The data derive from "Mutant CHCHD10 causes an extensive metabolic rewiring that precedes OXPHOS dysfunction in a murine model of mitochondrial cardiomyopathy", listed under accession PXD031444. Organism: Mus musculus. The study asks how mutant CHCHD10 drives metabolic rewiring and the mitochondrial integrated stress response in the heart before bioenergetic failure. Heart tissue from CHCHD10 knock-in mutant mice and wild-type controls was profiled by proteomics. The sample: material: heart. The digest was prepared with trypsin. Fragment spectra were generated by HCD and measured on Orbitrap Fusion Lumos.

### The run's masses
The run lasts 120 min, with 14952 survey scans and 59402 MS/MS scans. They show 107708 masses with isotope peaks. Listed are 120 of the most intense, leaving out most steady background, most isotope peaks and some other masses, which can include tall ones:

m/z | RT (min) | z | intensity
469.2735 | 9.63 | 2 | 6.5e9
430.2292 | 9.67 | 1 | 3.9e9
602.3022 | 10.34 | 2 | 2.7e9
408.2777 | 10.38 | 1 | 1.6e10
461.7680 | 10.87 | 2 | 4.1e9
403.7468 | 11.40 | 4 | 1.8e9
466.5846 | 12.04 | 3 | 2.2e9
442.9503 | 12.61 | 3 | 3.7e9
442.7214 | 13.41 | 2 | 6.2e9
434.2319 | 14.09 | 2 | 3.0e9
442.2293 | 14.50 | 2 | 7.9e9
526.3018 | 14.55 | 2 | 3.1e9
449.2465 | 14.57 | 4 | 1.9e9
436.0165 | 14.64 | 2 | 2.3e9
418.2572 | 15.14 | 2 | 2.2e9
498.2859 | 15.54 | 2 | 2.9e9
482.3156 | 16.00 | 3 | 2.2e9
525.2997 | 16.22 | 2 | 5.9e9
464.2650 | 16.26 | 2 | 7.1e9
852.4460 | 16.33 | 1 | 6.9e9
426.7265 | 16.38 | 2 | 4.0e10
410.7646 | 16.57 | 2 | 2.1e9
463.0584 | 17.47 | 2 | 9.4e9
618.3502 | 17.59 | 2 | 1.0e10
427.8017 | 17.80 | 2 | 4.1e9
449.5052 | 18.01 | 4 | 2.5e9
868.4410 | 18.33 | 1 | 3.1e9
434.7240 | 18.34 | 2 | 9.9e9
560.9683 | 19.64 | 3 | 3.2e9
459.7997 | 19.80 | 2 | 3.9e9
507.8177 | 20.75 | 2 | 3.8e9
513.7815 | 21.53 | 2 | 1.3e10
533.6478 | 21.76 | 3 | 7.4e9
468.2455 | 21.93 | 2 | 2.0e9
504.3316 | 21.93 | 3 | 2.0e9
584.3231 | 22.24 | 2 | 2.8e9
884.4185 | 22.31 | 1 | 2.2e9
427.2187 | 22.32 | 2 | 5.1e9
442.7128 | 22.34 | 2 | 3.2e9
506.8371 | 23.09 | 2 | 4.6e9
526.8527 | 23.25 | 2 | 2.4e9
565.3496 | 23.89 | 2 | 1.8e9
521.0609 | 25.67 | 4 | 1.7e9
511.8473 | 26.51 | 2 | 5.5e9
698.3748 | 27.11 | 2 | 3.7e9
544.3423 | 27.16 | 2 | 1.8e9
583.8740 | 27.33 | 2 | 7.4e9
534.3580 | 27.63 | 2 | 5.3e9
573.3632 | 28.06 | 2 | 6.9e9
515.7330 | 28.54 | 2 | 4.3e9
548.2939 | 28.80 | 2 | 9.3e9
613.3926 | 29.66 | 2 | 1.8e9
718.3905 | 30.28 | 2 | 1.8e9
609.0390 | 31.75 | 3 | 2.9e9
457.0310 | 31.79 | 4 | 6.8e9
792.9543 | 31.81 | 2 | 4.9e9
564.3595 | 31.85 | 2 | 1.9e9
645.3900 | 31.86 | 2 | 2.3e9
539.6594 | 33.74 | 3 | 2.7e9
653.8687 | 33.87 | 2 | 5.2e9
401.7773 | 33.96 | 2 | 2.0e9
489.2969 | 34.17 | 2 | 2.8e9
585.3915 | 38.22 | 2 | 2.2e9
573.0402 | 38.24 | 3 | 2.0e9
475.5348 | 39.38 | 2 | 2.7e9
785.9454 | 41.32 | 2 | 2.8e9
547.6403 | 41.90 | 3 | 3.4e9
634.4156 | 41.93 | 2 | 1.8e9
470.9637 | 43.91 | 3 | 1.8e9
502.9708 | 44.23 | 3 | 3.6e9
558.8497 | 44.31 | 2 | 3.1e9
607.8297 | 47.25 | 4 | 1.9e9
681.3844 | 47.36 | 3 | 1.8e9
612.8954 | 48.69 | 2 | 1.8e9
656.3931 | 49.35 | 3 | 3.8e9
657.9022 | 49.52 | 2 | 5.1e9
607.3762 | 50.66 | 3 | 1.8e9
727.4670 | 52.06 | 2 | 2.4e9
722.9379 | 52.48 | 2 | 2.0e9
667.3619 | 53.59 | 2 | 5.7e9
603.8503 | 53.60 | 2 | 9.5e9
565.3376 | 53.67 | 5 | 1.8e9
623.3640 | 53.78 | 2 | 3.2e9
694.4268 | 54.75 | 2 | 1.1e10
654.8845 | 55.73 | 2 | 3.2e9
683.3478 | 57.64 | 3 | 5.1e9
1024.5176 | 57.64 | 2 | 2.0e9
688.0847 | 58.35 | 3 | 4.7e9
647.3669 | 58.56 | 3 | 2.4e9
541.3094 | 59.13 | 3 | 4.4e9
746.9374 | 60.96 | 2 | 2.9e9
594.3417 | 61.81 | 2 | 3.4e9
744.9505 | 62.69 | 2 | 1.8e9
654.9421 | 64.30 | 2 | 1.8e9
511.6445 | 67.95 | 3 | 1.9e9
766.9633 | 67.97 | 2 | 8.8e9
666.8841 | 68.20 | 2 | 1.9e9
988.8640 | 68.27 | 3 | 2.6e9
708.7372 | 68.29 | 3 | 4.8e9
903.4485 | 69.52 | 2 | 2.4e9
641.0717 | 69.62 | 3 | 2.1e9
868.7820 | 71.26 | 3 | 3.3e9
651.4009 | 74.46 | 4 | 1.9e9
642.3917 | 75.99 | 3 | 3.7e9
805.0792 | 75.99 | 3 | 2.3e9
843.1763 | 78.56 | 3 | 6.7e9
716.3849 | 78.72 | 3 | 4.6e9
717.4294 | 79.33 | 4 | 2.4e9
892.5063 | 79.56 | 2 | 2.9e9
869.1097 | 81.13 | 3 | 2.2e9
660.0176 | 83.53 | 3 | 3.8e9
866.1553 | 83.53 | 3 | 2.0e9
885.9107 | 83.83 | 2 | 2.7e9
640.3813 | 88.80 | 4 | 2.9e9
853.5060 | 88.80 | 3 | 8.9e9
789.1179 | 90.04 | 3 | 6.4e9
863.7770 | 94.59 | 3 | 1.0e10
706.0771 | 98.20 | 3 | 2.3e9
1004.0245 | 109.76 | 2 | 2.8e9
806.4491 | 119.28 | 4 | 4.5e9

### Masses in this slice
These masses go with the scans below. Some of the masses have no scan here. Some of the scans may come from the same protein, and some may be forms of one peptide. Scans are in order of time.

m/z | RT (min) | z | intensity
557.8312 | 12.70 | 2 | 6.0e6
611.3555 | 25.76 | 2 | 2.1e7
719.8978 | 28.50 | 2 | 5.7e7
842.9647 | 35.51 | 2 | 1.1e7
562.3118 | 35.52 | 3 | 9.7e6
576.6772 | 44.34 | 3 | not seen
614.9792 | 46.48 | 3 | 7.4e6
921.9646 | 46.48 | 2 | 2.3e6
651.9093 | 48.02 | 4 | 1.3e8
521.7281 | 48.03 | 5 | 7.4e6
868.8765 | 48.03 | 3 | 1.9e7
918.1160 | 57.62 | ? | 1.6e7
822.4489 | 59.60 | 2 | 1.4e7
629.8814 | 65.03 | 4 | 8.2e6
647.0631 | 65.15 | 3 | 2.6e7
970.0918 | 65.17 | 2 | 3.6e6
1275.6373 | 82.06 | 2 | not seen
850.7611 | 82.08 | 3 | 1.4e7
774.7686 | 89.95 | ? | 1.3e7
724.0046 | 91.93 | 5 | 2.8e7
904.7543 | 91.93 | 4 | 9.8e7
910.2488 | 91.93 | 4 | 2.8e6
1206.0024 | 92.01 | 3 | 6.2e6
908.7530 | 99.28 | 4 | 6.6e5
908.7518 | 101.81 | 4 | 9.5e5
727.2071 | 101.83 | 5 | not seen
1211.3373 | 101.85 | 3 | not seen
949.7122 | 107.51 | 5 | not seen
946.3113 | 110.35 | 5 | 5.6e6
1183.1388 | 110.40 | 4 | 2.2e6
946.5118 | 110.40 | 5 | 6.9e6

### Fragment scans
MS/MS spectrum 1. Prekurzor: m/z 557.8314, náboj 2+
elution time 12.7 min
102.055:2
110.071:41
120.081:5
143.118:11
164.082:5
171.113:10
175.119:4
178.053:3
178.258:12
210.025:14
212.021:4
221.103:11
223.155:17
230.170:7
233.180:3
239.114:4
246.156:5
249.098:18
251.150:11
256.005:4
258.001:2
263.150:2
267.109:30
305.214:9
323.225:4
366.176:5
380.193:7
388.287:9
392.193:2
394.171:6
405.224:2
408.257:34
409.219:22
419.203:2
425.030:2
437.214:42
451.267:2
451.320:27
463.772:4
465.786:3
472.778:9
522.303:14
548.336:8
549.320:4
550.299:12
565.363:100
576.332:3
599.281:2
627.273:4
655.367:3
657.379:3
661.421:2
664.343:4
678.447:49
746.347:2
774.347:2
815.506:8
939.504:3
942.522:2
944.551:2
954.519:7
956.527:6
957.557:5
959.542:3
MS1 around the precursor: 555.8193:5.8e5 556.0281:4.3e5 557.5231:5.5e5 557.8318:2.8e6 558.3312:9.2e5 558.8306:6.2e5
Best match: AVEHINK[+304.2071] (firm, 99%)
Source protein: Beta-enolase (Eno3, P21550) (or a close relative)
Fragment annotation: y2 565.363 | y3 678.447 | b4 437.214 | immonium H 110.071 | y4++ 408.257 | int. EH 267.109 | y1 451.320 | a4 409.219 | int. EH-H2O 249.098 | int. HI-CO 223.155 | a5 522.303 | b5 550.299 | a2 143.118 | int. HI 251.150 | b2 171.113 | cleaved tag 305.214 | y5++ 472.778 | y4 815.506 | y2-NH3 548.336 | int. EHI 380.193 | int. VEH 366.176 | int. EH-CO 239.114 | y5-H2O++ 463.772 | b6 664.343 | precursor-NH3++ 549.320 | b4-H2O 419.203 | y3-NH3 661.421 | immonium E 102.055 | y5 944.551

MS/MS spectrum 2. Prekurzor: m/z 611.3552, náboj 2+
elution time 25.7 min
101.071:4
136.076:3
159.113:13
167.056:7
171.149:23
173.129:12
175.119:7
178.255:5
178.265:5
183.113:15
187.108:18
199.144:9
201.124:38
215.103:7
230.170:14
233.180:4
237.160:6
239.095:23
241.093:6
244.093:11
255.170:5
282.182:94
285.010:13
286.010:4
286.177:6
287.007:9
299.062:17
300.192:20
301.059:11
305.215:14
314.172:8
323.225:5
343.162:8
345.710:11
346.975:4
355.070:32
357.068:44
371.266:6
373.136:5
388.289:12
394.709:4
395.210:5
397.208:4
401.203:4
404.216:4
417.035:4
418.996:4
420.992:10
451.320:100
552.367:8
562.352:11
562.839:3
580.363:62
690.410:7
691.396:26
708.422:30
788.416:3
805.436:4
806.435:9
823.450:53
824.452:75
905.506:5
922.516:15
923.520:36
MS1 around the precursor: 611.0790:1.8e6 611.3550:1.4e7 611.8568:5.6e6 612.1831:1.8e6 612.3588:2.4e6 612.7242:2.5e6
Best match: LSVVDQEK[+304.2071] (firm, 99%)
Source protein: Beta-enolase (Eno3, P21550)
Fragment annotation: y1 451.320 | b3-H2O 282.182 | y2 580.363 | y4 823.450 | b2 201.124 | y3 708.422 | y3-NH3 691.396 | int. VV-CO 171.149 | b3 300.192 | int. SV 187.108 | y5 922.516 | b2-H2O 183.113 | cleaved tag 305.215 | int. SV-CO 159.113 | a2 173.129 | y2-H2O 562.352 | int. DQ 244.093 | int. VV 199.144 | int. VVD 314.172 | int. VDQ 343.162 | y3-H2O 690.410 | int. VD 215.103 | int. SVV 286.177 | int. DQE 373.136 | int. SVVD 401.203 | immonium Q 101.071 | y4-H2O 805.436

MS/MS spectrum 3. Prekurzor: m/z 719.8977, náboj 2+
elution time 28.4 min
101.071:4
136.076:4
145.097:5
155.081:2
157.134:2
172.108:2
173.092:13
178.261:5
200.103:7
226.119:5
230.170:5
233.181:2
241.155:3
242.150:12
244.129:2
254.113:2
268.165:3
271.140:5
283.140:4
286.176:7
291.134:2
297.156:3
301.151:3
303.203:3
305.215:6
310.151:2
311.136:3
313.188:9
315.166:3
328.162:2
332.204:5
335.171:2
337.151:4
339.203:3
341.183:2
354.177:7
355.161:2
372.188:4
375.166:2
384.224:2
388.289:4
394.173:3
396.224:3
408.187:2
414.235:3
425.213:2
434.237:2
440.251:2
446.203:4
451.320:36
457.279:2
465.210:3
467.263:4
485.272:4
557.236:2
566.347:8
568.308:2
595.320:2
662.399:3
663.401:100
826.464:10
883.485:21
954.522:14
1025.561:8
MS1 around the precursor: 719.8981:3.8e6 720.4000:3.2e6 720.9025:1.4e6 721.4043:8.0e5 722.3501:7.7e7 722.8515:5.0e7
Best match: TAIQAAGYPDK[+304.2071] (firm, 99%)
Source protein: Beta-enolase (Eno3, P21550)
Fragment annotation: y3 663.401 | y1 451.320 | y5 883.485 | y6 954.522 | b2 173.092 | int. IQ 242.150 | y4 826.464 | int. AIQ 313.188 | y7 1025.561 | y2 566.347 | int. QA 200.103 | b3 286.176 | cleaved tag 305.215 | a2 145.097 | int. QAA 271.140 | immonium Q 101.071 | b5-H2O 467.263 | immonium Y 136.076 | b5 485.272 | b4 414.235 | b3-H2O 268.165 | b4-H2O 396.224 | int. AIQA 384.224 | b2-H2O 155.081 | int. QA-CO 172.108 | int. QAAG 328.162 | a5 457.279 | b7-H2O 595.320 | y8-H2O++ 568.308

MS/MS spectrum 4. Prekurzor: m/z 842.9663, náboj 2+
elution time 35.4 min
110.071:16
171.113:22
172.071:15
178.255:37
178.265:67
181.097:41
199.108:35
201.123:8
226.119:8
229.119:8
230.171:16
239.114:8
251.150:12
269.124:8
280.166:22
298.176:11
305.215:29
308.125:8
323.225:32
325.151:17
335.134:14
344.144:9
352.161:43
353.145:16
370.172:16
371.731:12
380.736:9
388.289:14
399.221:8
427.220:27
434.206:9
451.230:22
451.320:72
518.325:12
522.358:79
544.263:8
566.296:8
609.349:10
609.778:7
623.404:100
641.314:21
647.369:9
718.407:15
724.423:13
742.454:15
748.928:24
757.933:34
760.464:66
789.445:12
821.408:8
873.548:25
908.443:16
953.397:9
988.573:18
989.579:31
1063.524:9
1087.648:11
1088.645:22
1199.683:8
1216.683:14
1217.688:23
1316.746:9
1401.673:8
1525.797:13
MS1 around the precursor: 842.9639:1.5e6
Best match: GNPTVEVDLHTAK[+304.2071] (firm, 99%)
Source protein: Beta-enolase (Eno3, P21550)
Fragment annotation: y3 623.404 | y2 522.358 | y1 451.320 | y4 760.464 | b4-H2O 352.161 | int. PT-H2O 181.097 | int. PT 199.108 | cleaved tag 305.215 | int. PTVE 427.220 | y5 873.548 | int. PTV-H2O 280.166 | int. PT-CO 171.113 | b5-H2O 451.230 | int. PTVEVD 641.314 | y6 988.573 | b9-NH3 908.443 | immonium H 110.071 | b4 370.172 | b4-NH3 353.145 | b2 172.071 | y4-H2O 742.454 | y8 1216.683 | int. LH 251.150 | int. PTV 298.176 | y7 1087.648 | int. EVD 344.144 | int. VE 229.119 | int. HT 239.114 | b3 269.124 | int. TV 201.123

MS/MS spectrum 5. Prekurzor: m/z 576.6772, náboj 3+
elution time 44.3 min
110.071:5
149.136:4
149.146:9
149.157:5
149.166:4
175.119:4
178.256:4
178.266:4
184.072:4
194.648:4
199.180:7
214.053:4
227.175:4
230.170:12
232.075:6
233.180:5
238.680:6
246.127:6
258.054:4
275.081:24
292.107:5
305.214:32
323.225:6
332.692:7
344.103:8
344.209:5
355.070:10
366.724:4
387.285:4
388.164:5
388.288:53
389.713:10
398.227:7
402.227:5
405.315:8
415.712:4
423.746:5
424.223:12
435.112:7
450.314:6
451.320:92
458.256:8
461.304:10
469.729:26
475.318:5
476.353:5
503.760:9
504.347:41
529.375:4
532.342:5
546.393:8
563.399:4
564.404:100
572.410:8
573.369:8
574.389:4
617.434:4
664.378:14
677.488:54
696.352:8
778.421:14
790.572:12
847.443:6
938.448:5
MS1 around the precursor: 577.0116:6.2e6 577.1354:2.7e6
Best match: K[+304.2071]AC[+57.0215]NC[+57.0215]LLLK[+304.2071] (good, 95%)
Source protein: Beta-enolase (Eno3, P21550) (or a close relative)
Fragment annotation: y2 564.404 | y1 451.320 | y3 677.488 | b2 504.347 | cleaved tag 305.214 | b5++ 469.729 | int. C[+57.0215]N 275.081 | b4 778.421 | b3 664.378 | y4 790.572 | b4++ 389.713 | a1 405.315 | y2-H2O 546.393 | int. C[+57.0215]NC[+57.0215] 435.112 | b3++ 332.692 | int. LL-CO 199.180 | int. AC[+57.0215] 232.075 | a2 476.353 | int. NC[+57.0215]L 388.164 | b5 938.448 | int. LL 227.175

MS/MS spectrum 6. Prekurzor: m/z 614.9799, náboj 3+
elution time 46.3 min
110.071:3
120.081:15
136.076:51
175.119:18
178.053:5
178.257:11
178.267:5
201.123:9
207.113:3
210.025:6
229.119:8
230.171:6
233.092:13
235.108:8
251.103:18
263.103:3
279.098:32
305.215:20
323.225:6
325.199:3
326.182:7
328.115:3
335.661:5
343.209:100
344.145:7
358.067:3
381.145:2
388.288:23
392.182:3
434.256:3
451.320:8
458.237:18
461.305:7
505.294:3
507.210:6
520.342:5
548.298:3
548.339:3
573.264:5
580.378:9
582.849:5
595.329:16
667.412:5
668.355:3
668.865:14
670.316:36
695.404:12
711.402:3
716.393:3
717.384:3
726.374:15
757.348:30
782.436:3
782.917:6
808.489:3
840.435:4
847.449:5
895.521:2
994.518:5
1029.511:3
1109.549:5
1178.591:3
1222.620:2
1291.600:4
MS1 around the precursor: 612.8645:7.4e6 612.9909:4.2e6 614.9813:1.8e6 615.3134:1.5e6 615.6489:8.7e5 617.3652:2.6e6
Best match: YDLDFK[+304.2071]SPDDPAR (firm, 99%)
Source protein: Beta-enolase (Eno3, P21550)
Fragment annotation: y3 343.209 | immonium Y 136.076 | y6 670.316 | b2 279.098 | y7 757.348 | cleaved tag 305.215 | a2 251.103 | y4 458.237 | y1 175.119 | y8++ 595.329 | immonium F 120.081 | y10++ 726.374 | y9++ 668.865 | int. DFK[+304.2071] 695.404 | int. DL-CO 201.123 | int. FK[+304.2071] 580.378 | int. DF-CO 235.108 | int. DL 229.119 | y3-NH3 326.182 | int. DLD 344.145 | y11++ 782.917 | b4 507.210 | y6++ 335.661 | y5 573.264 | int. FK[+304.2071]S 667.412 | int. K[+304.2071]S 520.342 | y12++ 840.435 | int. DFK[+304.2071]S 782.436 | int. PDD 328.115 | y3-H2O 325.199 | int. LDFK[+304.2071] 808.489 | int. DF 263.103 | b3 392.182

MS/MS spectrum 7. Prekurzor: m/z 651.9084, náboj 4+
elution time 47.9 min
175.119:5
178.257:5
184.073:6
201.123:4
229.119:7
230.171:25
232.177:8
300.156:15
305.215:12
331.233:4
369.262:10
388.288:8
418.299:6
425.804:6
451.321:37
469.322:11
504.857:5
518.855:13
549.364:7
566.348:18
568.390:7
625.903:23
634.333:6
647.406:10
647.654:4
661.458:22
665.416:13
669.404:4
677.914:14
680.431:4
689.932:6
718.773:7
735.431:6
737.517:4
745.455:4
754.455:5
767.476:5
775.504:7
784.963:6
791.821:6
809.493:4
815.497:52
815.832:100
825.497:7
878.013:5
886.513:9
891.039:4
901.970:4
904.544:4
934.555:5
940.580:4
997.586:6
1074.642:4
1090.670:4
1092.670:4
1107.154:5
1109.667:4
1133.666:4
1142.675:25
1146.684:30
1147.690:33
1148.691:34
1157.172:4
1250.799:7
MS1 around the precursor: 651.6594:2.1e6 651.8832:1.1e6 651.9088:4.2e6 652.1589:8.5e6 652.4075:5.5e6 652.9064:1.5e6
Best match: [+304.2071]-K[+304.2071]LSVVDQEK[+304.2071]VDK[+304.2071] (firm, 99%)
Source protein: Beta-enolase (Eno3, P21550)
Fragment annotation: y1 451.321 | b6++ 625.903 | y2 566.348 | y6++ 677.914 | y3 665.416 | b4++ 518.855 | cleaved tag 305.215 | b3++ 469.322 | b1++ 369.262 | b9+++ 647.406 | b11+++ 718.773 | y9-H2O++ 825.497 | y4++ 549.364 | b5++ 568.390 | b6 1250.799 | b2++ 425.804 | y7++ 735.431 | b7++ 689.932 | y8++ 784.963 | y11++ 934.555 | b8++ 754.455 | y10++ 878.013 | precursor-NH3++++ 647.654 | b8-H2O++ 745.455 | y6-NH3++ 669.404 | b10+++ 680.431 | b1 737.517

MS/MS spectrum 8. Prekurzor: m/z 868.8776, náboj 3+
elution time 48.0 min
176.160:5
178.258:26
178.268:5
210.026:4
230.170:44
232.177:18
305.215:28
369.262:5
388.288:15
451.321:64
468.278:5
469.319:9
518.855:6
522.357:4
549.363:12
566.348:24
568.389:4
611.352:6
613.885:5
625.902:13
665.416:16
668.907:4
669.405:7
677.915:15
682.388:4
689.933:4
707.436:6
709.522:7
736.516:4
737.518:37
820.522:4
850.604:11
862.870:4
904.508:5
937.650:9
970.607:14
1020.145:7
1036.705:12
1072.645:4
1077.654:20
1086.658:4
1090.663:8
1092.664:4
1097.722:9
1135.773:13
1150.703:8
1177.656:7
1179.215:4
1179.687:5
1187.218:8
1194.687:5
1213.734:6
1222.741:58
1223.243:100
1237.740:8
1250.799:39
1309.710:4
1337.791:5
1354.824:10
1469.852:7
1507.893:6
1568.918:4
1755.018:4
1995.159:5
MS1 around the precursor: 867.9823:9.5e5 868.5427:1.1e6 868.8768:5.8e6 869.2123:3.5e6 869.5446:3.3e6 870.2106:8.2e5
Same neutral mass as scan 7, at another charge and at about the same time. Shared peaks include that scan's b6, b6++, b7++, y1, y2, y3, y4++ and y6++.
Best match: [+304.2071]-K[+304.2071]LSVVDQEK[+304.2071]VDK[+304.2071] (firm, 99%)
Source protein: Beta-enolase (Eno3, P21550)
Fragment annotation: y1 451.321 | b6 1250.799 | b1 737.518 | cleaved tag 305.215 | y2 566.348 | b11++ 1077.654 | y3 665.416 | y6++ 677.915 | b9++ 970.607 | b5 1135.773 | b6++ 625.902 | y4++ 549.363 | b4 1036.705 | b2 850.604 | y6 1354.824 | y4 1097.722 | b3++ 469.319 | y7 1469.852 | b10++ 1020.145 | y6-NH3++ 669.405 | a1 709.522 | b4++ 518.855 | b8 1507.893 | y5++ 613.885 | y6-NH3 1337.791 | b1++ 369.262 | y8 1568.918 | b7++ 689.933 | y10 1755.018 | b5++ 568.389 | y6-H2O++ 668.907 | precursor-H2O+++ 862.870

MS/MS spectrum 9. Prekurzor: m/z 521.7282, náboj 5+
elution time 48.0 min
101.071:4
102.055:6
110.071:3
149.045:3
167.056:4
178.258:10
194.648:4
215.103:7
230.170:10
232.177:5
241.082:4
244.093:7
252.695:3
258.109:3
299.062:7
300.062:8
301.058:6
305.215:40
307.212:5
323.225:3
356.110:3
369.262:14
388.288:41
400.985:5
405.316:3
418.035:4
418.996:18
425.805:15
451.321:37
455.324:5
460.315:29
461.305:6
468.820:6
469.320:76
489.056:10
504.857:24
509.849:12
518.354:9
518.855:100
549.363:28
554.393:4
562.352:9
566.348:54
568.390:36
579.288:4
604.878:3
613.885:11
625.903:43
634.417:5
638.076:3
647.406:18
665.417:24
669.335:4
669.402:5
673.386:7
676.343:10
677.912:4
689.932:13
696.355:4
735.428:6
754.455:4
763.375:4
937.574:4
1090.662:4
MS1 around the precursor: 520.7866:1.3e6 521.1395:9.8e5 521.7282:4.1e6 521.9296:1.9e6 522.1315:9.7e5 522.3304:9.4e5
The same neutral mass as scan 7, at another charge and at about the same time. The peaks in common include that scan's b8++, b9+++, y1, y2, y3, y4++, y6++ and y7++.
Best match: [+304.2071]-K[+304.2071]LSVVDQEK[+304.2071]VDK[+304.2071] (firm, 99%)
Source protein: Beta-enolase (Eno3, P21550)
Fragment annotation: b4++ 518.855 | b3++ 469.320 | y2 566.348 | b6++ 625.903 | cleaved tag 305.215 | y1 451.321 | b5++ 568.390 | b3-H2O++ 460.315 | y4++ 549.363 | y3 665.417 | b9+++ 647.406 | b2++ 425.805 | b1++ 369.262 | b7++ 689.932 | b4-H2O++ 509.849 | y5++ 613.885 | int. EK[+304.2071] 562.352 | int. DQ 244.093 | int. VD 215.103 | immonium E 102.055 | y7++ 735.428 | y6-NH3++ 669.402 | immonium Q 101.071 | b8++ 754.455 | y6++ 677.912 | y5-H2O++ 604.878 | int. QE 258.109

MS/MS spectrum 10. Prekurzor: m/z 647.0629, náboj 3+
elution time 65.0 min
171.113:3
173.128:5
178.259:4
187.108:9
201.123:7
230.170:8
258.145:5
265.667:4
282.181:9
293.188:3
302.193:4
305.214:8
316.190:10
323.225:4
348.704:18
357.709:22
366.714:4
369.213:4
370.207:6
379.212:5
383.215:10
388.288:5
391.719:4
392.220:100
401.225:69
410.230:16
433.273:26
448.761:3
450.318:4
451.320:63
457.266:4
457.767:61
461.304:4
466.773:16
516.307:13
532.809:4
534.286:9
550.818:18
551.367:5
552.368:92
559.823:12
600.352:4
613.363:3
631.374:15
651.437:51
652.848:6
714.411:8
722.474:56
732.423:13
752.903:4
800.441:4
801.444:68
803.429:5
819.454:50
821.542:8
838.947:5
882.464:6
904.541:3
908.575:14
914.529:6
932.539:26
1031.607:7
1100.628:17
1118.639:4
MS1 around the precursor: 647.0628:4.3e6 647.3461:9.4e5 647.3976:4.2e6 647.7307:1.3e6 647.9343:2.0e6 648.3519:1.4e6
Best match: [+304.2071]-GAPTTSLVSVAVTK[+304.2071] (firm, 99%)
Source protein: Alpha-aminoadipic semialdehyde dehydrogenase (Aldh7a1, Q9DBF1)
Fragment annotation: y2 552.368 | b6-H2O 801.444 | y1 451.320 | y4 722.474 | y3 651.437 | b6 819.454 | b2 433.273 | b7 932.539 | b9-H2O 1100.628 | b4 631.374 | y6 908.575 | b5 732.423 | int. VS 187.108 | cleaved tag 305.214 | b5-H2O 714.411 | y5 821.542 | b8 1031.607 | int. SL 201.123 | b7-H2O 914.529 | int. SVA 258.145 | int. SL-CO 173.128 | b9 1118.639 | b4-H2O 613.363 | a7 904.541 | int. VA 171.113

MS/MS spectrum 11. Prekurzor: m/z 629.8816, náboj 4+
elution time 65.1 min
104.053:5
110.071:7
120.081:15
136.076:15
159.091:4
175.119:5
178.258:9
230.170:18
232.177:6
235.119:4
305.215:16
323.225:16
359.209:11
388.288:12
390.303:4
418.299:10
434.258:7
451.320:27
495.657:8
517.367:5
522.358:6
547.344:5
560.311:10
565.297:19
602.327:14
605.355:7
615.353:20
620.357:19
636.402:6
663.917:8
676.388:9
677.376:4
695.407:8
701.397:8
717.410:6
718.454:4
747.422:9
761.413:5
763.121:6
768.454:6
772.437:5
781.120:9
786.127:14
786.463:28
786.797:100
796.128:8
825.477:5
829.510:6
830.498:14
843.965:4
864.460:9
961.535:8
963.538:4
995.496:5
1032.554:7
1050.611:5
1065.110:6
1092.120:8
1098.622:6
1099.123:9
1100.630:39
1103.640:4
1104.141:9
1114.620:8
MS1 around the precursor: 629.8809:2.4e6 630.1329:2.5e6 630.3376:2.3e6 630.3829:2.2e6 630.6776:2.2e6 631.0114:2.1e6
Best match: [+304.2071]-IEEALGDK[+304.2071]AVFAGRK[+304.2071] (good, 90%)
Source protein: Beta-enolase (Eno3, P21550)
Fragment annotation: y1 451.320 | cleaved tag 305.215 | immonium F 120.081 | b1 418.299 | b3 676.388 | b4 747.422 | y8+++ 495.657 | b7 1032.554 | b9++ 768.454 | b2 547.344 | a1 390.303 | y4-NH3 718.454

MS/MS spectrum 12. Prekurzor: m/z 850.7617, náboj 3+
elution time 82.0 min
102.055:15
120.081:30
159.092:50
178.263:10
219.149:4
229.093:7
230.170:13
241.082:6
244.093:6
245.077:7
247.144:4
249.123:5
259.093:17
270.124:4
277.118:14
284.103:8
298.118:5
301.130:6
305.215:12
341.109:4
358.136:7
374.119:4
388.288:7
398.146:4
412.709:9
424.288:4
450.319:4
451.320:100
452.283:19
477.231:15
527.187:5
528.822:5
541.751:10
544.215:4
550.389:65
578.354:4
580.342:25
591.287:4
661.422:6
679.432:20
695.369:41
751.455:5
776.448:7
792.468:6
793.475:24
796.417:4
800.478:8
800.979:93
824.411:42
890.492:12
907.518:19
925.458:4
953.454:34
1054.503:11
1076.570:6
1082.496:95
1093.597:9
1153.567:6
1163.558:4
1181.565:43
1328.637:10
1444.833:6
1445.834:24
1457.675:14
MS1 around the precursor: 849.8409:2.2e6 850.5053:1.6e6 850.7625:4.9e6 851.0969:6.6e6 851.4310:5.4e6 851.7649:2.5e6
Best match: [+304.2071]-FQDEEEVFEWNNEVK[+304.2071] (firm, 99%)
Source protein: Alpha-aminoadipic semialdehyde dehydrogenase (Aldh7a1, Q9DBF1)
Fragment annotation: y1 451.320 | b6 1082.496 | y2 550.389 | immonium W 159.092 | b7 1181.565 | b4 824.411 | b3 695.369 | b5 953.454 | immonium F 120.081 | b2 580.342 | y4 793.475 | y3 679.432 | y5 907.518 | b1 452.283 | int. EE 259.093 | immonium E 102.055 | int. FE 277.118 | b9 1457.675 | cleaved tag 305.215 | y5-NH3 890.492 | a6 1054.503 | b8 1328.637 | y6 1093.597 | y4-NH3 776.448 | int. DE 245.077 | int. NN 229.093 | int. NNE 358.136 | y3-H2O 661.422 | int. QD 244.093 | y6-NH3 1076.570 | int. WN 301.130 | int. EE-H2O 241.082 | a7 1153.567 | int. FE-CO 249.123 | int. EWNN 544.215 | b7-H2O 1163.558 | a5 925.458 | int. VF 247.144 | a4 796.417 | a1 424.288 | int. DEE 374.119 | int. VF-CO 219.149

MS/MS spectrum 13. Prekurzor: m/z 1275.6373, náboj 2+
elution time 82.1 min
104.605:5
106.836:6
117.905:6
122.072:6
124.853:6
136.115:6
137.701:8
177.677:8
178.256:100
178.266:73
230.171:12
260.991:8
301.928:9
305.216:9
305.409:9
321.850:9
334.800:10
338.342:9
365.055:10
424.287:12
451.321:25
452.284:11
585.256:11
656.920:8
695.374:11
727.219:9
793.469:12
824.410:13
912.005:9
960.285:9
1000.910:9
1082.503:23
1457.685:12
The same neutral mass as scan 12, in a different charge state and at about the same time. The peaks in common include that scan's b1, b3, b4, b6, b9, y1 and y4.
Best match: [+304.2071]-FQDEEEVFEWNNEVK[+304.2071] (firm, 99%)
Source protein: Alpha-aminoadipic semialdehyde dehydrogenase (Aldh7a1, Q9DBF1)
Fragment annotation: y1 451.321 | b6 1082.503 | b4 824.410 | b9 1457.685 | a1 424.287 | y4 793.469 | b3 695.374 | b1 452.284 | cleaved tag 305.216

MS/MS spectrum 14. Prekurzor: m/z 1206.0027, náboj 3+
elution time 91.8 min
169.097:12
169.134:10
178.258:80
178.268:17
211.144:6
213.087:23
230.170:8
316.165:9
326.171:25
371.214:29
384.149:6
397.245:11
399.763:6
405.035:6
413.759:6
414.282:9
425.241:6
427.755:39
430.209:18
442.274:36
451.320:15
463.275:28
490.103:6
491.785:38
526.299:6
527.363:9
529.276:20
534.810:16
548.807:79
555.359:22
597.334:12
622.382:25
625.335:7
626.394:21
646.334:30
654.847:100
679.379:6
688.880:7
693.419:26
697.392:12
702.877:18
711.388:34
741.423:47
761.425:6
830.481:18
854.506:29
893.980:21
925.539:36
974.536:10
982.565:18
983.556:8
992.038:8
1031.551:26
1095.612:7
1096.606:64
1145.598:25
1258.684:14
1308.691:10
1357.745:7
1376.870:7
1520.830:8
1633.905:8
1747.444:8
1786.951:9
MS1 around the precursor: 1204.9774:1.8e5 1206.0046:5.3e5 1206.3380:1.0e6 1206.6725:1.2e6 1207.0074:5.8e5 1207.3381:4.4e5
Best match: [+304.2071]-HIADLAGNPDLVLPVPAFNVINGGSHAGNK[+304.2071] (firm, 99%)
Source protein: Beta-enolase (Eno3, P21550)
Fragment annotation: b10++ 654.847 | b8++ 548.807 | b8 1096.606 | b4 741.423 | b5++ 427.755 | b7++ 491.785 | b6 925.539 | b1 442.274 | b11++ 711.388 | b10-NH3++ 646.334 | b4++ 371.214 | b5 854.506 | b6++ 463.275 | y4 693.419 | y8 1031.551 | int. PDL 326.171 | y9 1145.598 | y3 622.382 | int. PD 213.087 | b2 555.359 | b3 626.394 | y15++ 893.980 | int. PAFNV 529.276 | y5 830.481 | int. PAFN 430.209 | b7 982.565 | b11-NH3++ 702.877 | y1 451.320 | y10 1258.684 | int. PA 169.097 | b9++ 597.334 | b10 1308.691 | y7 974.536 | y15 1786.951 | a1 414.282 | a2 527.363 | int. PAF 316.165 | b12 1520.830 | y17++ 992.038 | y11 1357.745 | y11++ 679.379 | int. LP 211.144 | int. GNPD 384.149 | int. PDLV 425.241

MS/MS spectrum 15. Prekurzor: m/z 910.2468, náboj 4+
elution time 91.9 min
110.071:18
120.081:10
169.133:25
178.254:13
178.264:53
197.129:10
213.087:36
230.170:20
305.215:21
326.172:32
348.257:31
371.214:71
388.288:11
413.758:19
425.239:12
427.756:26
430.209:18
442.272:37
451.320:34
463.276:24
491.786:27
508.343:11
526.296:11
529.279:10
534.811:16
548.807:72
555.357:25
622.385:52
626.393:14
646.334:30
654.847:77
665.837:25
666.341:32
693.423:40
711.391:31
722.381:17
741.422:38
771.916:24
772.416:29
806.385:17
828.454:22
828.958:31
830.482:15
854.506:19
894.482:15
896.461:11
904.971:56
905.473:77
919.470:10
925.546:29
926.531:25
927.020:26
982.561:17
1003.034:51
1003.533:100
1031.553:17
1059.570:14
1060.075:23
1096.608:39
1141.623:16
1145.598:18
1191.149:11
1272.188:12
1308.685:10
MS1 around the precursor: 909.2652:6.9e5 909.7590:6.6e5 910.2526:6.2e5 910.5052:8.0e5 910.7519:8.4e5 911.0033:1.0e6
Best match: unknown

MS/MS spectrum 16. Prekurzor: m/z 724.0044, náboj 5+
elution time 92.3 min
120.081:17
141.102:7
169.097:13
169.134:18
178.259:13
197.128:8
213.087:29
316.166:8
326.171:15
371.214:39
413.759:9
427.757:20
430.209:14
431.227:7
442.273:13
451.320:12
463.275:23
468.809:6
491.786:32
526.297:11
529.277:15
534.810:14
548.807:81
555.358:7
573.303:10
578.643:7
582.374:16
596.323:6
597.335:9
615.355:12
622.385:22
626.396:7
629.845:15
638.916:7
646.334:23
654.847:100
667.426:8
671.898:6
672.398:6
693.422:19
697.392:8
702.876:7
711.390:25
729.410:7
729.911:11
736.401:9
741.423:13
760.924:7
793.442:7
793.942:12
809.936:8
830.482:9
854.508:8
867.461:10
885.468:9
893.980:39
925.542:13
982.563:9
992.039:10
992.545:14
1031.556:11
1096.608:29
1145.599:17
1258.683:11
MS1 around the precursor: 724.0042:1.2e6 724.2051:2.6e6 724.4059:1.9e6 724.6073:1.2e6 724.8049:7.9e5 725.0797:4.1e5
Same neutral mass as scan 14, at another charge and at about the same time. Recurring here: scan 14's y3, y4, y5, y8, y9, y10, y15++ and y17++.
Best match: [+304.2071]-HIADLAGNPDLVLPVPAFNVINGGSHAGNK[+304.2071] (firm, 99%)
Source protein: Beta-enolase (Eno3, P21550)
Fragment annotation: b10++ 654.847 | b8++ 548.807 | y15++ 893.980 | b4++ 371.214 | b7++ 491.786 | int. PD 213.087 | b8 1096.608 | b11++ 711.390 | b6++ 463.275 | b10-NH3++ 646.334 | y3 622.385 | b5++ 427.757 | y4 693.422 | int. PV-CO 169.134 | immonium F 120.081 | y9 1145.599 | int. PDL 326.171 | y10++ 629.845 | int. PAFNV 529.277 | int. PAFN 430.209 | y17++ isotope 992.545 | b6 925.542 | b1 442.273 | int. PA 169.097 | b4 741.423 | y1 451.320 | y8 1031.556 | y10 1258.683 | y17++ 992.039 | y9++ 573.303 | y15-NH3++ 885.468 | b7 982.563 | y12++ 736.401 | b9++ 597.335 | y5 830.482 | b5 854.508 | y13++ 809.936 | int. PAF 316.166 | int. PV 197.128 | b2 555.358 | int. PA-CO 141.102 | b12++ 760.924 | b3 626.396 | b11-NH3++ 702.876 | y15+++ 596.323

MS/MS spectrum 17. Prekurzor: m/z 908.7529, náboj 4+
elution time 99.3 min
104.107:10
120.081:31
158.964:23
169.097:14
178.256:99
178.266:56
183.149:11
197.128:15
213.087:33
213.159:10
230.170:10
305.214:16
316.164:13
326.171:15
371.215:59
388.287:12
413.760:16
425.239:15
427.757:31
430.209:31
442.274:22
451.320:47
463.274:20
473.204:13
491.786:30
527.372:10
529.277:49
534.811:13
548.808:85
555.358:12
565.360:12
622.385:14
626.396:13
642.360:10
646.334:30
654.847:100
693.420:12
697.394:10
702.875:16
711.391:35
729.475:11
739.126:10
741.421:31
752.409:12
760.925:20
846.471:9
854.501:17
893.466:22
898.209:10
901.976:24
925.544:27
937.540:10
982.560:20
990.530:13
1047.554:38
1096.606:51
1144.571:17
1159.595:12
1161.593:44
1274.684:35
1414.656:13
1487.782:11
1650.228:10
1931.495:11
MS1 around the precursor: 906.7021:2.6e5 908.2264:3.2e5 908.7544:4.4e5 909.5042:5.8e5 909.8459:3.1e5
Compared with scan 14, this peptide measures about 16.00 Da heavier. Shared peaks include scan 14's b7++, b8, b8++, b10++, b11++, y1, y3 and y4. Moved by the same mass: scan 14's y5 to 846.471, y7 to 990.530, y8 to 1047.554, y9 to 1161.593, y10 to 1274.684.
Best match: [+304.2071]-HIADLAGNPDLVLPVPAFNVINGGSH[+15.9949]AGNK[+304.2071] (good, 90%)
Source protein: Beta-enolase (Eno3, P21550)
Fragment annotation: b10++ 654.847 | b8++ 548.808 | b4++ 371.215 | b8 1096.606 | int. PAFNV 529.277 | y1 451.320 | y9 1161.593 | y8 1047.554 | y10 1274.684 | b11++ 711.391 | int. PD 213.087 | int. PAFN 430.209 | immonium F 120.081 | b5++ 427.757 | b4 741.421 | b7++ 491.786 | b10-NH3++ 646.334 | b6 925.544 | y15++ 901.976 | b1 442.274 | y15-NH3++ 893.466 | b12++ 760.925 | b7 982.560 | b6++ 463.274 | b5 854.501 | y9-NH3 1144.571 | b11-NH3++ 702.875 | cleaved tag 305.214 | int. PV 197.128 | int. PDL 326.171 | int. PDLV 425.239 | y3 622.385 | int. PA 169.097 | y7 990.530 | b3 626.396 | int. PAF 316.164 | b12-NH3++ 752.409 | y4 693.420 | b2 555.358 | y2 565.360 | y12 1487.782 | int. PAFNVI 642.360 | int. LV 213.159 | y5 846.471

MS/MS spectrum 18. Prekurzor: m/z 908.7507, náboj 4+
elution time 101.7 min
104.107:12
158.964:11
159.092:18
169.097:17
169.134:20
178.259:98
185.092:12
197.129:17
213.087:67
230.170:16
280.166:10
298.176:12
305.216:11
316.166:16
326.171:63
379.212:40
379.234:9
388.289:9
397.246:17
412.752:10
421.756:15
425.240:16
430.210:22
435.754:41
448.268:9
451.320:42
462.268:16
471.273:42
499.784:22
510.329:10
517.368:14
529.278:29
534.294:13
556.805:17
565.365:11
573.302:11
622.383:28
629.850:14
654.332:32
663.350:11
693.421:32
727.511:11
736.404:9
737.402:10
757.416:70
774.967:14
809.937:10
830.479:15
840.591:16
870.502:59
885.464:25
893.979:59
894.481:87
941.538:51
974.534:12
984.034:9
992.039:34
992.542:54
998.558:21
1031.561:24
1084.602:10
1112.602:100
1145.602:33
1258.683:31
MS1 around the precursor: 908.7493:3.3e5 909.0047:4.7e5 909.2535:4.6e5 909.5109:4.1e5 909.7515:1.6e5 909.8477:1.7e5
Same precursor as scan 17, but 2 min later. A modification may sit on another residue here, which would move the fragments between the two sites. Shared peaks include scan 17's y1, y2, y3 and y4.
Best match: [+304.2071]-H[+15.9949]IADLAGNPDLVLPVPAFNVINGGSHAGNK[+304.2071] (fair, 70%) or anything else (speculative, 30%)
Source protein: Beta-enolase (Eno3, P21550), if the peptide is right
Fragment annotation: b8 1112.602 | y15++ isotope 894.481 | b4 757.416 | int. PD 213.087 | int. PDL 326.171 | y15++ 893.979 | b5 870.502 | y17++ isotope 992.542 | b6 941.538 | y1 451.320 | b6++ 471.273 | b5++ 435.754 | b4++ 379.212 | y17++ 992.039 | y9 1145.602 | b10-NH3++ 654.332 | y4 693.421 | y10 1258.683 | int. PAFNV 529.278 | y3 622.383 | y15-NH3++ 885.464 | y8 1031.561 | b7++ 499.784 | int. PAFN 430.210 | b7 998.558 | int. PV-CO 169.134 | int. PA 169.097 | int. PV 197.129 | b8++ 556.805 | int. PDLV 425.240 | b6-H2O++ 462.268 | int. PAF 316.166 | y5 830.479 | y10++ 629.850 | y7 974.534 | int. PD-CO 185.092 | cleaved tag 305.216 | y9++ 573.302 | y2 565.365 | y13++ 809.937 | a8 1084.602 | y12++ 736.404

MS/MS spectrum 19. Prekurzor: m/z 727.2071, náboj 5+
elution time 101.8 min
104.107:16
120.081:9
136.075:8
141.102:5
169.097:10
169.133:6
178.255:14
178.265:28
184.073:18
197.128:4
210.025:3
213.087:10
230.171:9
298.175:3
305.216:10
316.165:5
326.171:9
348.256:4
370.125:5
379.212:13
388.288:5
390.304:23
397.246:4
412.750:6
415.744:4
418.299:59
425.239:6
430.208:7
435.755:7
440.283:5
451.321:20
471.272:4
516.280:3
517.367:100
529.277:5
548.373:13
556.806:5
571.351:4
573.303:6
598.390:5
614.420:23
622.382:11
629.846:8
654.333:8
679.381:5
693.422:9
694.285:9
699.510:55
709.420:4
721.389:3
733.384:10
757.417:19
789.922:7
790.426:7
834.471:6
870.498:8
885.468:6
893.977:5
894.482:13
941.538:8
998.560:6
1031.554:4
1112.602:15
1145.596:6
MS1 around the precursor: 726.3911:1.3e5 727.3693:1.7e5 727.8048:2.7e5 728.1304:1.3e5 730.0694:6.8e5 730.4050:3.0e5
Same neutral mass as scan 17, at another charge, but 3 min later. A modification may sit on another residue here, which would move the fragments between the two sites. Shared peaks include that scan's y1, y3 and y4.
Best match: [+304.2071]-H[+15.9949]IADLAGNPDLVLPVPAFNVINGGSHAGNK[+304.2071] (fair, 70%) or anything else (speculative, 30%)
Source protein: Beta-enolase (Eno3, P21550), if the peptide is right
Fragment annotation: y1 451.321 | b4 757.417 | b8 1112.602 | b4++ 379.212 | y3 622.382 | cleaved tag 305.216 | int. PDL 326.171 | immonium F 120.081 | y4 693.422 | b10-NH3++ 654.333 | y10++ 629.846 | b5 870.498 | b6 941.538 | b5++ 435.755 | int. PAFN 430.208 | y9++ 573.303 | y9 1145.596 | y15-NH3++ 885.468 | b7 998.560 | int. PDLV 425.239 | b8++ 556.806 | int. PAF 316.165 | y15++ 893.977 | int. PAFNV 529.277 | y11++ 679.381 | b2 571.351 | b6++ 471.272 | y5++ 415.744 | y8 1031.554 | y8++ 516.280

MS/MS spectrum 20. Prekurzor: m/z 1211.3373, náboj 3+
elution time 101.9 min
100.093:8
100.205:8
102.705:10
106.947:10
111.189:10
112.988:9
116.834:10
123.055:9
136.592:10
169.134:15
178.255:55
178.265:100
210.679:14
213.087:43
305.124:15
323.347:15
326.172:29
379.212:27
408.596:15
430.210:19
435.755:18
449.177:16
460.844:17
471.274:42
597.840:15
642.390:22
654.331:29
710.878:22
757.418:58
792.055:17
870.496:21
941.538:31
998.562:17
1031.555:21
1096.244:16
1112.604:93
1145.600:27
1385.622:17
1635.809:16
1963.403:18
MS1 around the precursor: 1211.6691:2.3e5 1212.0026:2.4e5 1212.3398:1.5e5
Best match: [+304.2071]-H[+15.9949]IADLAGNPDLVLPVPAFNVINGGSHAGNK[+304.2071] (tentative, 40%) or anything else (tentative, 60%)
Source protein: Beta-enolase (Eno3, P21550), if the peptide is right
Fragment annotation: b8 1112.604 | b4 757.418 | int. PD 213.087 | b6++ 471.274 | b6 941.538 | int. PDL 326.172 | b10-NH3++ 654.331 | b4++ 379.212 | y9 1145.600 | b3 642.390 | b11-NH3++ 710.878 | y8 1031.555 | b5 870.496 | int. PAFN 430.210 | b5++ 435.755 | b7 998.562

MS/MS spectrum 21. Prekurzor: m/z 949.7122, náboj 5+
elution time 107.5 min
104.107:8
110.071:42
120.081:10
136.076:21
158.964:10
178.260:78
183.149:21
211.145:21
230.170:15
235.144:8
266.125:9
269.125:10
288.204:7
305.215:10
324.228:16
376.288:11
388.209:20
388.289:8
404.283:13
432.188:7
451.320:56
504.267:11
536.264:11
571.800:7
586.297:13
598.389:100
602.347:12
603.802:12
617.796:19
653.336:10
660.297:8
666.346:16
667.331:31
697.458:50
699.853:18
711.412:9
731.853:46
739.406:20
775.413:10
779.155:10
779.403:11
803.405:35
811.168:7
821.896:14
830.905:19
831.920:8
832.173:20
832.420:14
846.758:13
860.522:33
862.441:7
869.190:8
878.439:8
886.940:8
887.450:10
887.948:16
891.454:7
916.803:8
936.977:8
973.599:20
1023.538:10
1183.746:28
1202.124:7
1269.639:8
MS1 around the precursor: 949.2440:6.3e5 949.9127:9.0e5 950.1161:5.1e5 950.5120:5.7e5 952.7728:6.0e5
Best match: [+304.2071]-VM[+15.9949]DHPGNYVEPTIVTGLAHDAPIVHQETFAPILYVFK[+304.2071] selected as M+1 (firm, 98%)
Source protein: Alpha-aminoadipic semialdehyde dehydrogenase (Aldh7a1, Q9DBF1)
Fragment annotation: y2 598.389 | y1 451.320 | y3 697.458 | b10++ 731.853 | immonium H 110.071 | b4 803.405 | y4 860.522 | b9++ 667.331 | y7 1183.746 | int. PI-CO 183.149 | int. PI 211.145 | immonium Y 136.076 | b4-CH4SO 739.406 | y5 973.599 | b8++ 617.796 | b12++ 830.905 | b13++ isotope 887.948 | int. PIL 324.228 | b3 666.346 | b12-H2O++ 821.896 | b21+++ 846.758 | b1 404.283 | b3-CH4SO 602.347 | b7++ 536.264 | a1 376.288 | b13++ 887.450 | immonium F 120.081 | int. PGN 269.125 | a4 775.413 | cleaved tag 305.215 | int. HQ 266.125 | b14++ 936.977 | b21++ 1269.639 | b13-H2O++ 878.439 | int. PGNYVE 660.297 | b23+++ 916.803 | int. PGNY 432.188

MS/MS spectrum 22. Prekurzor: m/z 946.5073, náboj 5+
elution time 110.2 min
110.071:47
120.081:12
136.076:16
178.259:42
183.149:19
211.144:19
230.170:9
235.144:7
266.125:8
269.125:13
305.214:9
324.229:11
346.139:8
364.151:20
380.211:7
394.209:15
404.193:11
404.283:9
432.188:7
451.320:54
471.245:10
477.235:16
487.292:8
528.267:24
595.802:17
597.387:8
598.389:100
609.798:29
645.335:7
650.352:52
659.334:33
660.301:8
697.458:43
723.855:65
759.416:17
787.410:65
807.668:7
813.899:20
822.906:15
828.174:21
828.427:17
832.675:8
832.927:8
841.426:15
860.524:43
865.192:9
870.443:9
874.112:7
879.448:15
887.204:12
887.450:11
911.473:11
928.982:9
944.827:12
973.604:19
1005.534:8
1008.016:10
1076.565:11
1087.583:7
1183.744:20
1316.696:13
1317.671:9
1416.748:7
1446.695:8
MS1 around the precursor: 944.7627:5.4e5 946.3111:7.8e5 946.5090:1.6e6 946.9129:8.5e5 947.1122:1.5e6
Best match: [+304.2071]-VMDHPGNYVEPTIVTGLAHDAPIVHQ[+0.9840]ETFAPILYVFK[+304.2071] (tentative, 45%) or [+304.2071]-VMDHPGNYVEPTIVTGLAHDAPIVHQETFAPILYVFK[+304.2071] selected as M+1 (tentative, 45%)
Source protein: Alpha-aminoadipic semialdehyde dehydrogenase (Aldh7a1, Q9DBF1)
Fragment annotation (best match): y2 598.389 | b4 787.410 | b10++ 723.855 | y1 451.320 | b3 650.352 | immonium H 110.071 | y3 697.458 | y4 860.524 | b9++ 659.334 | b8++ 609.798 | b7++ 528.267 | b12-H2O++ 813.899 | y7 1183.744 | y5 973.604 | int. PI 211.144 | int. PI-CO 183.149 | a4 759.416 | immonium Y 136.076 | b12++ 822.906 | b13++ 879.448 | b21+++ 841.426 | b4++ 394.209 | int. PGN 269.125 | immonium F 120.081 | b23+++ 911.473 | int. PIL 324.229 | b16++ 1008.016 | b6++ 471.245 | b1 404.283 | b9 1317.671 | b13-H2O++ 870.443 | b14++ 928.982 | cleaved tag 305.214 | int. PGNYVE 660.301 | int. PILY 487.292 | b10 1446.695 | int. PGNY 432.188

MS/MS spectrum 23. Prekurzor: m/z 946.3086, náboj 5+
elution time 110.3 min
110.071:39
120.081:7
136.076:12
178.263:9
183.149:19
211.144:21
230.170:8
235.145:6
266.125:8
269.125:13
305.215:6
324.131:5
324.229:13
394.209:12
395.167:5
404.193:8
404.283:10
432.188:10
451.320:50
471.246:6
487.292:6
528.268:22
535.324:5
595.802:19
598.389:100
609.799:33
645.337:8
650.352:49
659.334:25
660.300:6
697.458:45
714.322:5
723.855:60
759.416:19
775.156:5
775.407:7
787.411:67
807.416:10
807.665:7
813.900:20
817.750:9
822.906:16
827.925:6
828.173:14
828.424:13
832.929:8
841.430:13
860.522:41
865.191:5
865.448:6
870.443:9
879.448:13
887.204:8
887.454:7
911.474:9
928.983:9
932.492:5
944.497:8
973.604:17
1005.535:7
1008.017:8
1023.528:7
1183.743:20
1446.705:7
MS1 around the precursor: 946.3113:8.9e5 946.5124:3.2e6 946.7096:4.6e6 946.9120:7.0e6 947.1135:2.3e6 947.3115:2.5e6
Best match: [+304.2071]-VMDHPGNYVEPTIVTGLAHDAPIVHQETFAPILYVFK[+304.2071] (firm, 99%)
Source protein: Alpha-aminoadipic semialdehyde dehydrogenase (Aldh7a1, Q9DBF1)
Fragment annotation: y2 598.389 | b4 787.411 | b10++ 723.855 | y1 451.320 | b3 650.352 | y3 697.458 | y4 860.522 | immonium H 110.071 | b8++ 609.799 | b9++ 659.334 | b7++ 528.268 | int. PI 211.144 | b12-H2O++ 813.900 | y7 1183.743 | a4 759.416 | int. PI-CO 183.149 | y5 973.604 | b12++ 822.906 | int. PGN 269.125 | b21+++ 841.430 | b13++ 879.448 | int. PIL 324.229 | b4++ 394.209 | immonium Y 136.076 | int. PGNY 432.188 | b1 404.283 | b14++ 928.983 | b20+++ 817.750 | b13-H2O++ 870.443 | b23+++ 911.474 | int. HQ 266.125 | b24+++ 944.497 | b16++ 1008.017 | immonium F 120.081 | b10 1446.705 | b6++ 471.246 | cleaved tag 305.215 | int. PGNYVE 660.300 | int. PILY 487.292 | int. AHD 324.131 | b2 535.324 | int. HQE 395.167

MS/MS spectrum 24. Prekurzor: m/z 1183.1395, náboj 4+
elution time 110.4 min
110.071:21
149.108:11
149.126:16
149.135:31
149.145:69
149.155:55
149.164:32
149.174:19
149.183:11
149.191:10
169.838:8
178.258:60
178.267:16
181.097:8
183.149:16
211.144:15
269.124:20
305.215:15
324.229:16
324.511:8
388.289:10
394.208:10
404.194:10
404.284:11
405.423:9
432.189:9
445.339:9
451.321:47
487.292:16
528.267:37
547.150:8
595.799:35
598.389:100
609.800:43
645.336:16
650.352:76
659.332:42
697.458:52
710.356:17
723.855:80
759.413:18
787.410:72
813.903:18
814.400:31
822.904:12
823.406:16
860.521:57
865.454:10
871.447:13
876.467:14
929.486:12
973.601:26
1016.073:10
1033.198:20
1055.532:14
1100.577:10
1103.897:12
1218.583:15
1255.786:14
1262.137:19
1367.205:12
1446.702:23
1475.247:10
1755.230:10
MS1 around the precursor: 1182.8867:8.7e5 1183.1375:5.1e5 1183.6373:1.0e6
Best match: [+304.2071]-VMDHPGNYVEPTIVTGLAHDAPIVHQETFAPILYVFK[+304.2071] selected as M+2 (good, 90%)
Source protein: Alpha-aminoadipic semialdehyde dehydrogenase (Aldh7a1, Q9DBF1)
Fragment annotation: y2 598.389 | b10++ 723.855 | b3 650.352 | b4 787.410 | y4 860.521 | y3 697.458 | y1 451.321 | b8++ 609.800 | b9++ 659.332 | b7++ 528.267 | b12-H2O++ isotope 814.400 | y5 973.601 | b10 1446.702 | immonium H 110.071 | int. PGN 269.124 | a4 759.413 | b12-H2O++ 813.903 | int. PIL 324.229 | int. PILY 487.292 | int. PI-CO 183.149 | b12++ isotope 823.406 | int. PI 211.144 | b8 1218.583 | cleaved tag 305.215 | b7 1055.532 | b12++ 822.904 | b1 404.284 | b4++ 394.208 | int. PGNY 432.189

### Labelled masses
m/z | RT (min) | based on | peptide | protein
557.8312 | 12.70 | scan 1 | AVEHINK[+304.2071] | Eno3 (or a close relative)
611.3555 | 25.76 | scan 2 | LSVVDQEK[+304.2071] | Eno3
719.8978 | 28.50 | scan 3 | TAIQAAGYPDK[+304.2071] | Eno3
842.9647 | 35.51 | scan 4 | GNPTVEVDLHTAK[+304.2071] | Eno3
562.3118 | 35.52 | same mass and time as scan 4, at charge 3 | GNPTVEVDLHTAK[+304.2071] | Eno3
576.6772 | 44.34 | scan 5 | K[+304.2071]AC[+57.0215]NC[+57.0215]LLLK[+304.2071] | Eno3 (or a close relative)
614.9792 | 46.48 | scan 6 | YDLDFK[+304.2071]SPDDPAR | Eno3
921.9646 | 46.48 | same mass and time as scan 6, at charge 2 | YDLDFK[+304.2071]SPDDPAR | Eno3
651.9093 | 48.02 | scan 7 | [+304.2071]-K[+304.2071]LSVVDQEK[+304.2071]VDK[+304.2071] | Eno3
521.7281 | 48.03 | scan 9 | [+304.2071]-K[+304.2071]LSVVDQEK[+304.2071]VDK[+304.2071] | Eno3
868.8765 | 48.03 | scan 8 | [+304.2071]-K[+304.2071]LSVVDQEK[+304.2071]VDK[+304.2071] | Eno3
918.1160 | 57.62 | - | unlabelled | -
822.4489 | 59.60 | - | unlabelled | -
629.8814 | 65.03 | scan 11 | [+304.2071]-IEEALGDK[+304.2071]AVFAGRK[+304.2071] | Eno3
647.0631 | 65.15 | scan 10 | [+304.2071]-GAPTTSLVSVAVTK[+304.2071] | Aldh7a1
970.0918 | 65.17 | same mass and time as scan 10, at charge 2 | [+304.2071]-GAPTTSLVSVAVTK[+304.2071] | Aldh7a1
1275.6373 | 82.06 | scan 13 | [+304.2071]-FQDEEEVFEWNNEVK[+304.2071] | Aldh7a1
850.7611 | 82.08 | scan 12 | [+304.2071]-FQDEEEVFEWNNEVK[+304.2071] | Aldh7a1
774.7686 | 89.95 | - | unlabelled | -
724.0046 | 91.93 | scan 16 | [+304.2071]-HIADLAGNPDLVLPVPAFNVINGGSHAGNK[+304.2071] | Eno3
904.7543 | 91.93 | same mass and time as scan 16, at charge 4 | [+304.2071]-HIADLAGNPDLVLPVPAFNVINGGSHAGNK[+304.2071] | Eno3
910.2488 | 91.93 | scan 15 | unlabelled | -
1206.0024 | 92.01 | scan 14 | [+304.2071]-HIADLAGNPDLVLPVPAFNVINGGSHAGNK[+304.2071] | Eno3
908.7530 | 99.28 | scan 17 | [+304.2071]-HIADLAGNPDLVLPVPAFNVINGGSH[+15.9949]AGNK[+304.2071] | Eno3
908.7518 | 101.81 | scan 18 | [+304.2071]-H[+15.9949]IADLAGNPDLVLPVPAFNVINGGSHAGNK[+304.2071] (uncertain) | Eno3, if the peptide is right
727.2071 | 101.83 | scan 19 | [+304.2071]-H[+15.9949]IADLAGNPDLVLPVPAFNVINGGSHAGNK[+304.2071] (uncertain) | Eno3, if the peptide is right
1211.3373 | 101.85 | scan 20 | [+304.2071]-H[+15.9949]IADLAGNPDLVLPVPAFNVINGGSHAGNK[+304.2071] (only a guess) | Eno3, if the peptide is right
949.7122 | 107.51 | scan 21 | [+304.2071]-VM[+15.9949]DHPGNYVEPTIVTGLAHDAPIVHQETFAPILYVFK[+304.2071] selected as M+1 | Aldh7a1
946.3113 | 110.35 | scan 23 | [+304.2071]-VMDHPGNYVEPTIVTGLAHDAPIVHQETFAPILYVFK[+304.2071] | Aldh7a1
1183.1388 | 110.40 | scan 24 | [+304.2071]-VMDHPGNYVEPTIVTGLAHDAPIVHQETFAPILYVFK[+304.2071] selected as M+2 | Aldh7a1
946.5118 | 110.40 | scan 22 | [+304.2071]-VMDHPGNYVEPTIVTGLAHDAPIVHQ[+0.9840]ETFAPILYVFK[+304.2071] (uncertain) | Aldh7a1

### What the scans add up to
- Scans 1, 2, 3, 4, 5, 6, 7, 8, 9, 11, 14, 16 and 17: 9 peptides of Beta-enolase (Eno3, P21550). These scans cover residues 16-28, 65-71, 81-92, 133-162, 229-239, 257-269, 335-343 and 413-427 of its 434 residues. 2 of the peptides could also come from a close relative. Scans 18, 19 and 20 may belong here too.
- Scans 10, 12, 13, 21, 22, 23 and 24: 3 peptides of Alpha-aminoadipic semialdehyde dehydrogenase (Aldh7a1, Q9DBF1). These scans cover residues 219-232 and 401-452 of its 539 residues.